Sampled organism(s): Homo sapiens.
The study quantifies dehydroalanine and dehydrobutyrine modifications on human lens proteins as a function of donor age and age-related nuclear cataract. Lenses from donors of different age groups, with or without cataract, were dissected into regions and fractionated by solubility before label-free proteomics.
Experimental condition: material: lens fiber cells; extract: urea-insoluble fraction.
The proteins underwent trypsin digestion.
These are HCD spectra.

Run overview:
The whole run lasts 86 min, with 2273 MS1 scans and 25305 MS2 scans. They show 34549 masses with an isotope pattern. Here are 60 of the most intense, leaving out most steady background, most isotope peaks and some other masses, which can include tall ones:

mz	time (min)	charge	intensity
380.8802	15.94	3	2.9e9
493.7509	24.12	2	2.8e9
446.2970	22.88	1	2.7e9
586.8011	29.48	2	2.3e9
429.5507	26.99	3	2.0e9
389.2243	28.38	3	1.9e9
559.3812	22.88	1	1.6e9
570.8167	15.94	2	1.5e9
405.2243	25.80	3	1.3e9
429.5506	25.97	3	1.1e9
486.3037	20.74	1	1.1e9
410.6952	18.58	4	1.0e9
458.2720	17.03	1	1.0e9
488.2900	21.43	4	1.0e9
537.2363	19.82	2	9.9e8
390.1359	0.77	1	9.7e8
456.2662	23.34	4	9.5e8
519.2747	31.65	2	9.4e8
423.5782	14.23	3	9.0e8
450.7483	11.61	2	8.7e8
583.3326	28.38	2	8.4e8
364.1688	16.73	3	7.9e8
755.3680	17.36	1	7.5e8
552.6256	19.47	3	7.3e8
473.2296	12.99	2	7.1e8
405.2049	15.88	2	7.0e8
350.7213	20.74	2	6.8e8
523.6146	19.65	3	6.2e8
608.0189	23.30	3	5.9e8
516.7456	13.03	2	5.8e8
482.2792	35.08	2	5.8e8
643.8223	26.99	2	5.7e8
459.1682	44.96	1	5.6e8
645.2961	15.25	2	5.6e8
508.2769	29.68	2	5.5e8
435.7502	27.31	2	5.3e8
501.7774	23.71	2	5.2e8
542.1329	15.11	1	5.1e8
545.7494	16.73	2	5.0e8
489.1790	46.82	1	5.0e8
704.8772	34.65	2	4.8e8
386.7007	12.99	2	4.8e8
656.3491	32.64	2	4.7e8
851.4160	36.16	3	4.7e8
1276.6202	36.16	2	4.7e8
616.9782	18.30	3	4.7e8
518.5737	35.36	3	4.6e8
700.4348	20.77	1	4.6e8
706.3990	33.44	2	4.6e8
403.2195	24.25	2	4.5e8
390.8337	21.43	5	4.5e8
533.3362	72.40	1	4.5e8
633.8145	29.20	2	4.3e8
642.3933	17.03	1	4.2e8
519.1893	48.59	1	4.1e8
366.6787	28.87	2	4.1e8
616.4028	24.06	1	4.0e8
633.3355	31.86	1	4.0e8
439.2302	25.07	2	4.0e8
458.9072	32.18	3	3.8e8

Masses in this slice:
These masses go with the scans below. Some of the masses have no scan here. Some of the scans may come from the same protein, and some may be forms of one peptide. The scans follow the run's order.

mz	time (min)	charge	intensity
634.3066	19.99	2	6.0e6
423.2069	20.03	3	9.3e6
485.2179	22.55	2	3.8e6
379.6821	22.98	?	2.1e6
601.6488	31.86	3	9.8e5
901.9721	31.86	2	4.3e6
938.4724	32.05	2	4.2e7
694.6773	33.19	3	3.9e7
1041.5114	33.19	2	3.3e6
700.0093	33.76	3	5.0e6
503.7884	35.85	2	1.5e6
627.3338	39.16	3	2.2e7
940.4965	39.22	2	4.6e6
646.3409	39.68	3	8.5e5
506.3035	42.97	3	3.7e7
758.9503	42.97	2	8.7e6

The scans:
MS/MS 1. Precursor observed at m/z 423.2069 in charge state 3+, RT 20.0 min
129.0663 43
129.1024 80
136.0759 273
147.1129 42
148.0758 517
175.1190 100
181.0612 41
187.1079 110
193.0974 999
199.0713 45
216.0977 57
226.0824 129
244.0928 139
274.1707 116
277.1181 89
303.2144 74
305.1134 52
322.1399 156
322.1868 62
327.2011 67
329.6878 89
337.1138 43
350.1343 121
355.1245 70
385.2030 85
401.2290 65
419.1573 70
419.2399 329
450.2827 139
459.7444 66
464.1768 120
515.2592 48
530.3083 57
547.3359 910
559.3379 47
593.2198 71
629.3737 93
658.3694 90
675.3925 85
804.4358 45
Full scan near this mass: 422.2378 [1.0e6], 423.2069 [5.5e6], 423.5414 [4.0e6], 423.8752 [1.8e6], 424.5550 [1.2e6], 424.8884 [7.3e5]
Possible peptides:
1. [Carbamidomethyl]-YENEQPFRK (medium, 75%)
Peak assignments: 147.1129 is y1; 303.2144 is y2; 450.2827 is y3; 547.3359 is y4; 274.1707 is y4++; 675.3925 is y5; 804.4358 is y6; 459.7444 is y7++; 350.1343 is b2; 464.1768 is b3; 593.2198 is b4; 129.1024 is y1-H2O; 530.3083 is y4-NH3; 658.3694 is y5-NH3; 329.6878 is y5-NH3++; 515.2592 is y8-H2O++; 193.0974 is a1; 322.1399 is a2; 216.0977 is internal EN-CO; 226.0824 is internal EN-H2O; 244.0928 is internal EN; 401.2290 is internal PFR; 136.0759 is Y immonium

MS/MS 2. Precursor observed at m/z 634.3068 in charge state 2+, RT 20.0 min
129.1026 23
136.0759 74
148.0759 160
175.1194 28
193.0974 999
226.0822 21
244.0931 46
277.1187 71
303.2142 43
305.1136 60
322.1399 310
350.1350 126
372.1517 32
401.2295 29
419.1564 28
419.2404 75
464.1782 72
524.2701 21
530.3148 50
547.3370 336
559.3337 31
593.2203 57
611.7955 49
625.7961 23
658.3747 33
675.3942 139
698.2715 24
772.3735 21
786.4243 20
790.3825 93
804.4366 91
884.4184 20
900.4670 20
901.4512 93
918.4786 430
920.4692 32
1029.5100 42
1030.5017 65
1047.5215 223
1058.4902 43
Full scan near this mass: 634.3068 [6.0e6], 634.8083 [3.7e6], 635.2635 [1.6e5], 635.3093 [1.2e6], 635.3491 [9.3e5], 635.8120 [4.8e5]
Possible peptides:
1. [Carbamidomethyl]-YENEQPFRK (medium, 80%)
Peak assignments: 303.2142 is y2; 547.3370 is y4; 675.3942 is y5; 804.4366 is y6; 918.4786 is y7; 1047.5215 is y8; 524.2701 is y8++; 350.1350 is b2; 464.1782 is b3; 593.2203 is b4; 129.1026 is y1-H2O; 530.3148 is y4-NH3; 786.4243 is y6-H2O; 900.4670 is y7-H2O; 901.4512 is y7-NH3; 1029.5100 is y8-H2O; 1030.5017 is y8-NH3; 193.0974 is a1; 322.1399 is a2; 625.7961 is precursor-NH3++; 226.0822 is internal EN-H2O; 244.0931 is internal EN; 372.1517 is internal NEQ; 401.2295 is internal PFR; 136.0759 is Y immonium

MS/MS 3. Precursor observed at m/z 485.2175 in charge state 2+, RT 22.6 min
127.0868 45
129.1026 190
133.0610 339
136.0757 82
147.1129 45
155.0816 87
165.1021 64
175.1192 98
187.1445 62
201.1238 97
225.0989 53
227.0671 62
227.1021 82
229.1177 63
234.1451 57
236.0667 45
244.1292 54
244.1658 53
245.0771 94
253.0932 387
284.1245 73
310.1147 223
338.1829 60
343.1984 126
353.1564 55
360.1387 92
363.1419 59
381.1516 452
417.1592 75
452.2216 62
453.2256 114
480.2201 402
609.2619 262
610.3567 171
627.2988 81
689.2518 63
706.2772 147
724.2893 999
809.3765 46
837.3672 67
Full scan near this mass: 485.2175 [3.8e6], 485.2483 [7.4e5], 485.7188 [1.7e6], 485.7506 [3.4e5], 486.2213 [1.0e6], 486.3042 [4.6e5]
Possible peptides:
1. DHGAVEDLGG (high, 99%)
Peak assignments: 133.0610 is y2; 253.0932 is b2; 310.1147 is b3; 381.1516 is b4; 480.2201 is b5; 609.2619 is b6; 724.2893 is b7; 837.3672 is b8; 363.1419 is b4-H2O; 706.2772 is b7-H2O; 225.0989 is a2; 353.1564 is a4; 452.2216 is a5; 809.3765 is a8; 201.1238 is internal VE-CO; 227.0671 is internal ED-H2O; 229.1177 is internal VE; 245.0771 is internal ED

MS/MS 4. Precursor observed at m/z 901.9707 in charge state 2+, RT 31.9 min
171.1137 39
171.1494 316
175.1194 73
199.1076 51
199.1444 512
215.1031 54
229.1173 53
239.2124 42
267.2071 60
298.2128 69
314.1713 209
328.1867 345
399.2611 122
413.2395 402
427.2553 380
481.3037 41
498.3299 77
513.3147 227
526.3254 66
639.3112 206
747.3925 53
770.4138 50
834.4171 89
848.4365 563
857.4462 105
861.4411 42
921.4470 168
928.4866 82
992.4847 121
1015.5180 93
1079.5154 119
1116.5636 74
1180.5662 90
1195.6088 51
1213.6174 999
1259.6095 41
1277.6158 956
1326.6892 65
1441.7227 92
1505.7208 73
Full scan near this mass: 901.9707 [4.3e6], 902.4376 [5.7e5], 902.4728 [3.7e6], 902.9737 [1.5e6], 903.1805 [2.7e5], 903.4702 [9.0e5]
Possible peptides:
1. VVVDLPTSASSSM[Oxidation]PLQR (high, 99%)
Peak assignments: 175.1194 is y1; 513.3147 is y4; 834.4171 is y7; 921.4470 is y8; 992.4847 is y9; 1079.5154 is y10; 1180.5662 is y11; 1277.6158 is y12; 639.3112 is y12++; 1505.7208 is y14; 199.1444 is b2; 298.2128 is b3; 413.2395 is b4; 526.3254 is b5; 770.4138 is y7-CH4SO; 857.4462 is y8-CH4SO; 928.4866 is y9-CH4SO; 1015.5180 is y10-CH4SO; 1116.5636 is y11-CH4SO; 1213.6174 is y12-CH4SO; 1259.6095 is y12-H2O; 1441.7227 is y14-CH4SO; 171.1494 is a2; 498.3299 is a5; 171.1137 is internal PT-CO; 199.1076 is internal PT; 215.1031 is internal VD; 229.1173 is internal DL; 314.1713 is internal VVD; 328.1867 is internal VDL; 427.2553 is internal VVDL

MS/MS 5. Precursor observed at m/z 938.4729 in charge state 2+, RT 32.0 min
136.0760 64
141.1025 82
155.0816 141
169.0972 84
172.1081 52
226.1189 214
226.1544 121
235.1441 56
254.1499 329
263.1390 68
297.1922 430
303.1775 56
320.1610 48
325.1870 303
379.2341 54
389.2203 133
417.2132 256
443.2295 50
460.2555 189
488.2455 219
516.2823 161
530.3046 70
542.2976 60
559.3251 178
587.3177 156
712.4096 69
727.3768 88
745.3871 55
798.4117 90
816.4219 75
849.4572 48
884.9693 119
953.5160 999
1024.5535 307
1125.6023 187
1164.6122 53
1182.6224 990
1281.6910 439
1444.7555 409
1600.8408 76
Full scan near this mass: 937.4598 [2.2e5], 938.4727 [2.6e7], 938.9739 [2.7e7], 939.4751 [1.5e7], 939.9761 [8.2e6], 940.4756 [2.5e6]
Possible peptides:
1. APGVYVGTAP[Oxidation]SGC[Carbamidomethyl]IGGLGAR (very low, 35%)
Peak assignments: 303.1775 is y3; 530.3046 is y6; 169.0972 is b2; 226.1189 is b3; 325.1870 is b4; 488.2455 is b5; 587.3177 is b6; 745.3871 is b8; 816.4219 is b9; 727.3768 is b8-H2O; 798.4117 is b9-H2O; 141.1025 is a2; 297.1922 is a4; 460.2555 is a5; 559.3251 is a6; 254.1499 is internal PGV; 320.1610 is internal GVY; 417.2132 is internal PGVY; 516.2823 is internal PGVYV; 136.0760 is Y immonium

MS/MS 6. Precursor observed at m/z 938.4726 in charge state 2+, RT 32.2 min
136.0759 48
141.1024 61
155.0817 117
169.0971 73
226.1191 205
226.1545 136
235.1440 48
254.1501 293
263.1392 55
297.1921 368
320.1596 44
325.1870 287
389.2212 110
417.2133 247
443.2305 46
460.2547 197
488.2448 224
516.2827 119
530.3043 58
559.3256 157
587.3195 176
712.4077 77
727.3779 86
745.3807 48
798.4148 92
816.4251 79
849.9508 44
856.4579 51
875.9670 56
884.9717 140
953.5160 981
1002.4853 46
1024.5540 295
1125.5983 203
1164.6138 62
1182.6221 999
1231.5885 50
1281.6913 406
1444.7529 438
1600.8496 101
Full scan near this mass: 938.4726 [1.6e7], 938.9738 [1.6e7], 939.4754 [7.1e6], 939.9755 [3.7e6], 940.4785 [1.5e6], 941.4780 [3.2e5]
Possible peptides:
1. APGVYVGTAP[Oxidation]SGC[Carbamidomethyl]IGGLGAR (very low, 35%)
Peak assignments: 530.3043 is y6; 169.0971 is b2; 226.1191 is b3; 325.1870 is b4; 587.3195 is b6; 745.3807 is b8; 816.4251 is b9; 727.3779 is b8-H2O; 798.4148 is b9-H2O; 141.1024 is a2; 297.1921 is a4; 559.3256 is a6; 136.0759 is Y immonium

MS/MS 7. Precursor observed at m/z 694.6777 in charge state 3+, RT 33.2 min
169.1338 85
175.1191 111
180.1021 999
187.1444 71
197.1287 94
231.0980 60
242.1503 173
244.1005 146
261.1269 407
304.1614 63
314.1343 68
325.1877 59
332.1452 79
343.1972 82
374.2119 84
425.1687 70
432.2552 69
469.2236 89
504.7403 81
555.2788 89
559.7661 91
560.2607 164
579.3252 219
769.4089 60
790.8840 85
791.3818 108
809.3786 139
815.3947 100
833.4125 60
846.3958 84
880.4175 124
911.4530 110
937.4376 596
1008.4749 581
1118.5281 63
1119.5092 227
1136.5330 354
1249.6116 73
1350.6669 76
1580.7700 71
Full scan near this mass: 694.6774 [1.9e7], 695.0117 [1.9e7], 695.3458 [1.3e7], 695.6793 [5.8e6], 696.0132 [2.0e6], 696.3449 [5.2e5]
Possible peptides:
1. LM[Oxidation]LQTETIQAGADDFKER (high, 99%)
Peak assignments: 175.1191 is y1; 304.1614 is y2; 432.2552 is y3; 579.3252 is y4; 809.3786 is y6; 880.4175 is y7; 937.4376 is y8; 469.2236 is y8++; 1008.4749 is y9; 504.7403 is y9++; 1136.5330 is y10; 1249.6116 is y11; 1350.6669 is y12; 790.8840 is y14++; 911.4530 is y16++; 261.1269 is b2; 374.2119 is b3; 833.4125 is b7; 1118.5281 is y10-H2O; 1119.5092 is y10-NH3; 559.7661 is y10-H2O++; 560.2607 is y10-NH3++; 846.3958 is y15-NH3++; 197.1287 is b2-CH4SO; 769.4089 is b7-CH4SO; 815.3947 is b7-H2O; 231.0980 is internal TE; 242.1503 is internal LQ; 314.1343 is internal TET-H2O; 325.1877 is internal LQT-H2O; 332.1452 is internal TET; 343.1972 is internal LQT; 791.3818 is y14++ isotope

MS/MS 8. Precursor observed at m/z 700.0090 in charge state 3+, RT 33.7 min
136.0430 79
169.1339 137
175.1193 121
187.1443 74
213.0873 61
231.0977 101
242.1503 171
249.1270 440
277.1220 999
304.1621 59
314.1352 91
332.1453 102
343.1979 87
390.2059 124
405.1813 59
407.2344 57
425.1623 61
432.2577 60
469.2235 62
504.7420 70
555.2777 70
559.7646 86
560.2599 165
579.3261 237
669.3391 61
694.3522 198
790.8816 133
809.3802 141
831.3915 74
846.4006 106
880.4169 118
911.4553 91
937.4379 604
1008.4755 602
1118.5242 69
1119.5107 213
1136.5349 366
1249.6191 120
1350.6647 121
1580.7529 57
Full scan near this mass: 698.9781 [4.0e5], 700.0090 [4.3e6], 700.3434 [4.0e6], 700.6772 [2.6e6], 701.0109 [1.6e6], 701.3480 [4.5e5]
Compared with scan 7, the neutral mass is about 15.99 Da heavier. Shared peaks include scan 7's y8++, y9, y9++, y10, y11, y12, y14++ and y16++. Moved by the same mass: that scan's b2 to 277.1220, b3 to 390.2059.
Possible peptides:
1. LM[Dioxidation]LQTETIQAGADDFKER (fairly high, 90%)
Peak assignments: 175.1193 is y1; 304.1621 is y2; 432.2577 is y3; 579.3261 is y4; 694.3522 is y5; 809.3802 is y6; 880.4169 is y7; 937.4379 is y8; 469.2235 is y8++; 1008.4755 is y9; 504.7420 is y9++; 1136.5349 is y10; 1249.6191 is y11; 1350.6647 is y12; 1580.7529 is y14; 790.8816 is y14++; 911.4553 is y16++; 277.1220 is b2; 390.2059 is b3; 1118.5242 is y10-H2O; 1119.5107 is y10-NH3; 559.7646 is y10-H2O++; 560.2599 is y10-NH3++; 846.4006 is y15-NH3++; 831.3915 is b7-H2O; 249.1270 is a2; 213.0873 is internal TE-H2O; 231.0977 is internal TE; 242.1503 is internal LQ; 314.1352 is internal TET-H2O; 332.1453 is internal TET; 343.1979 is internal LQT; 405.1813 is internal M[Dioxidation]LQ

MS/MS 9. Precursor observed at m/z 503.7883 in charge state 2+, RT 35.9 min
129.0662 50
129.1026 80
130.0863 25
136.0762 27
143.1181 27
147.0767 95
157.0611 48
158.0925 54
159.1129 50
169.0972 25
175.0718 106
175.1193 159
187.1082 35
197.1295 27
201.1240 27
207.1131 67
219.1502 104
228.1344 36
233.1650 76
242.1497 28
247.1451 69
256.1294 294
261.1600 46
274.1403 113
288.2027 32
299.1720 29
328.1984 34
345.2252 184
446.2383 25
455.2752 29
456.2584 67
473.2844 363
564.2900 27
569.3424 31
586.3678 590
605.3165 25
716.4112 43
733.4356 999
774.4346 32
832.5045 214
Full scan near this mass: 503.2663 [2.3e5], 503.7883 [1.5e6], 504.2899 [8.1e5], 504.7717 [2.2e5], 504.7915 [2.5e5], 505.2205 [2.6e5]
Possible peptides:
1. SSVFLQGLR (high, 99%)
Peak assignments: 175.1193 is y1; 288.2027 is y2; 345.2252 is y3; 473.2844 is y4; 586.3678 is y5; 733.4356 is y6; 832.5045 is y7; 175.0718 is b2; 274.1403 is b3; 158.0925 is y1-NH3; 328.1984 is y3-NH3; 455.2752 is y4-H2O; 456.2584 is y4-NH3; 569.3424 is y5-NH3; 716.4112 is y6-NH3; 157.0611 is b2-H2O; 256.1294 is b3-H2O; 147.0767 is a2; 159.1129 is internal SV-CO; 169.0972 is internal SV-H2O; 187.1082 is internal SV; 219.1502 is internal VF-CO; 233.1650 is internal FL-CO; 242.1497 is internal LQ; 247.1451 is internal VF; 261.1600 is internal FL; 299.1720 is internal LQG; 446.2383 is internal FLQG

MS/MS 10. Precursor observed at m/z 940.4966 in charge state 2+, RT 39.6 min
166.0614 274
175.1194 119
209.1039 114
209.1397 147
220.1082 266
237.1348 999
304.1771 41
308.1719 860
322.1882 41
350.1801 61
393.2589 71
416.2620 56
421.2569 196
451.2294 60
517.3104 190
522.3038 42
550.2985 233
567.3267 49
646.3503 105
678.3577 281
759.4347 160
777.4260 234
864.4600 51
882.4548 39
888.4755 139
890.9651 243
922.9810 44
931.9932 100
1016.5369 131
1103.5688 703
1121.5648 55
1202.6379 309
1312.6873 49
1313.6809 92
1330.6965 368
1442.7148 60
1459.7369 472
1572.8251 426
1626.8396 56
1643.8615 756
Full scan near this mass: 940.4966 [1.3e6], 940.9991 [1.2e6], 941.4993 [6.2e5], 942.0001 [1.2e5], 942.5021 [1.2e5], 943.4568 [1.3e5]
Possible peptides:
1. VHALEQVSQELETQLR (high, 99%)
Peak assignments: 175.1194 is y1; 416.2620 is y3; 517.3104 is y4; 646.3503 is y5; 759.4347 is y6; 888.4755 is y7; 1016.5369 is y8; 1103.5688 is y9; 1202.6379 is y10; 1330.6965 is y11; 1459.7369 is y12; 1572.8251 is y13; 1643.8615 is y14; 890.9651 is y15++; 237.1348 is b2; 308.1719 is b3; 421.2569 is b4; 550.2985 is b5; 678.3577 is b6; 777.4260 is b7; 864.4600 is b8; 1121.5648 is b10; 1312.6873 is y11-H2O; 1313.6809 is y11-NH3; 1442.7148 is y12-NH3; 1626.8396 is y14-NH3; 882.4548 is y15-NH3++; 209.1397 is a2; 393.2589 is a4; 522.3038 is a5; 931.9932 is precursor-NH3++; 209.1039 is internal HA; 322.1882 is internal HAL; 451.2294 is internal HALE

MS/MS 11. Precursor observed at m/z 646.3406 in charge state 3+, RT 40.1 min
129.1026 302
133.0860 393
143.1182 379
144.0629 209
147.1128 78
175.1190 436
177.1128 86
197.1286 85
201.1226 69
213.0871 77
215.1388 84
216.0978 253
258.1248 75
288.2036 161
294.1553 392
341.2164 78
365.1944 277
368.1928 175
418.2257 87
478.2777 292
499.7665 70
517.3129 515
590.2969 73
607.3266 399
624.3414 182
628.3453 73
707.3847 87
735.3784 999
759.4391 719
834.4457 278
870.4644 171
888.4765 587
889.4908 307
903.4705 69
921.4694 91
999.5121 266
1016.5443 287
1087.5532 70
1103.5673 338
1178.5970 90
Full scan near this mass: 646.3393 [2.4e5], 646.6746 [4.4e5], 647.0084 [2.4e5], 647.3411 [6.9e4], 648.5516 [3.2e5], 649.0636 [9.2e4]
Against scan 10, the neutral mass is about 57.02 Da heavier. Recurring here: that scan's y1, y4, y6, y7, y8 and y9. Moved by the same mass: that scan's b2 to 294.1553, b3 to 365.1944, b4 to 478.2777, b5 to 607.3266, b6 to 735.3784.
Possible peptides:
1. [Carbamidomethyl]-VHALEQVSQELETQLR (low, 60%)
2. VH[Carbamidomethyl]ALEQVSQELETQLR (very low, 10%)
These differ only in where the modification sits.
Peak assignments under the best match: 175.1190 is y1; 288.2036 is y2; 517.3129 is y4; 759.4391 is y6; 888.4765 is y7; 1016.5443 is y8; 1103.5673 is y9; 294.1553 is b2; 365.1944 is b3; 478.2777 is b4; 607.3266 is b5; 735.3784 is b6; 368.1928 is b6++; 834.4457 is b7; 921.4694 is b8; 1178.5970 is b10; 628.3453 is y5-H2O; 870.4644 is y7-H2O; 999.5121 is y8-NH3; 499.7665 is y8-H2O++; 903.4705 is b8-H2O; 129.1026 is a1; 707.3847 is a6; 216.0978 is internal SQ

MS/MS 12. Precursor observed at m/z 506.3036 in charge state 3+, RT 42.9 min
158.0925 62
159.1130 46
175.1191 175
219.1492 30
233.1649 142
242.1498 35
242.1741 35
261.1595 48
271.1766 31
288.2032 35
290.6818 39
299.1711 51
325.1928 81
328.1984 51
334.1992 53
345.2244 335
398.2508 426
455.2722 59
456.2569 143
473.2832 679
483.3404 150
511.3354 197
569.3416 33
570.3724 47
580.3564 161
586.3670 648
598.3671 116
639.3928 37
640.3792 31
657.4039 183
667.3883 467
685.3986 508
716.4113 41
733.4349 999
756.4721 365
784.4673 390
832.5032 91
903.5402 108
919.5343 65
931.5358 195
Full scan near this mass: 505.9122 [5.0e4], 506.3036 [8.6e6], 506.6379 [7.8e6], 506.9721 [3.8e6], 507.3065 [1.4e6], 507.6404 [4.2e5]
Compared with scan 9, the neutral mass is about 510.33 Da heavier. Shared peaks include scan 9's y1, y2, y3, y4, y5, y6 and y7. Shifted by that mass: scan 9's b2 to 685.3986 (b7 here), b3 to 784.4673 (b8 here).
Possible peptides:
1. RALGISSVFLQGLR (high, 99%)
Peak assignments: 175.1191 is y1; 288.2032 is y2; 345.2244 is y3; 473.2832 is y4; 586.3670 is y5; 733.4349 is y6; 832.5032 is y7; 919.5343 is y8; 398.2508 is b4; 511.3354 is b5; 598.3671 is b6; 685.3986 is b7; 784.4673 is b8; 931.5358 is b9; 158.0925 is y1-NH3; 271.1766 is y2-NH3; 328.1984 is y3-NH3; 455.2722 is y4-H2O; 456.2569 is y4-NH3; 569.3416 is y5-NH3; 716.4113 is y6-NH3; 580.3564 is b6-H2O; 290.6818 is b6-H2O++; 667.3883 is b7-H2O; 334.1992 is b7-H2O++; 483.3404 is a5; 570.3724 is a6; 657.4039 is a7; 756.4721 is a8; 903.5402 is a9; 233.1649 is internal FL-CO; 242.1498 is internal LQ; 261.1595 is internal FL; 299.1711 is internal LQG

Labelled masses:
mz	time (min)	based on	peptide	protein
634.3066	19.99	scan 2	[Carbamidomethyl]-YENEQPFRK (uncertain)	BFSP2, if the peptide is right
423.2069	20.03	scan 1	[Carbamidomethyl]-YENEQPFRK (uncertain)	BFSP2, if the peptide is right
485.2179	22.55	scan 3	DHGAVEDLGG	BFSP2
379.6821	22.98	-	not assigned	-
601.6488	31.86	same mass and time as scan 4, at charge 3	VVVDLPTSASSSM[Oxidation]PLQR	BFSP2
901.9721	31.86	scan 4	VVVDLPTSASSSM[Oxidation]PLQR	BFSP2
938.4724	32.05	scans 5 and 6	APGVYVGTAP[Oxidation]SGC[Carbamidomethyl]IGGLGAR (only a guess)	BFSP2, if the peptide is right
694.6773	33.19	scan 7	LM[Oxidation]LQTETIQAGADDFKER	BFSP2
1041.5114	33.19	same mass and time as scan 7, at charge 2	LM[Oxidation]LQTETIQAGADDFKER	BFSP2
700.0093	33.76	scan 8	LM[Dioxidation]LQTETIQAGADDFKER	BFSP2
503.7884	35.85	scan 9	SSVFLQGLR	BFSP2
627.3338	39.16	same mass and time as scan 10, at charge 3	VHALEQVSQELETQLR	BFSP2
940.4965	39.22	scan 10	VHALEQVSQELETQLR	BFSP2
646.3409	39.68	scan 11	[Carbamidomethyl]-VHALEQVSQELETQLR (uncertain)	BFSP2, if the peptide is right
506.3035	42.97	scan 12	RALGISSVFLQGLR	BFSP2
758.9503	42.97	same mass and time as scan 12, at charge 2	RALGISSVFLQGLR	BFSP2

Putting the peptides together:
- Scans 3, 4, 7, 8, 9, 10 and 12: 6 peptides of Phakinin (BFSP2, Q13515). These scans cover residues 6-22, 76-89, 104-113, 122-137 and 174-191 of its 415 residues. Scans 1, 2, 5, 6 and 11 may belong here too.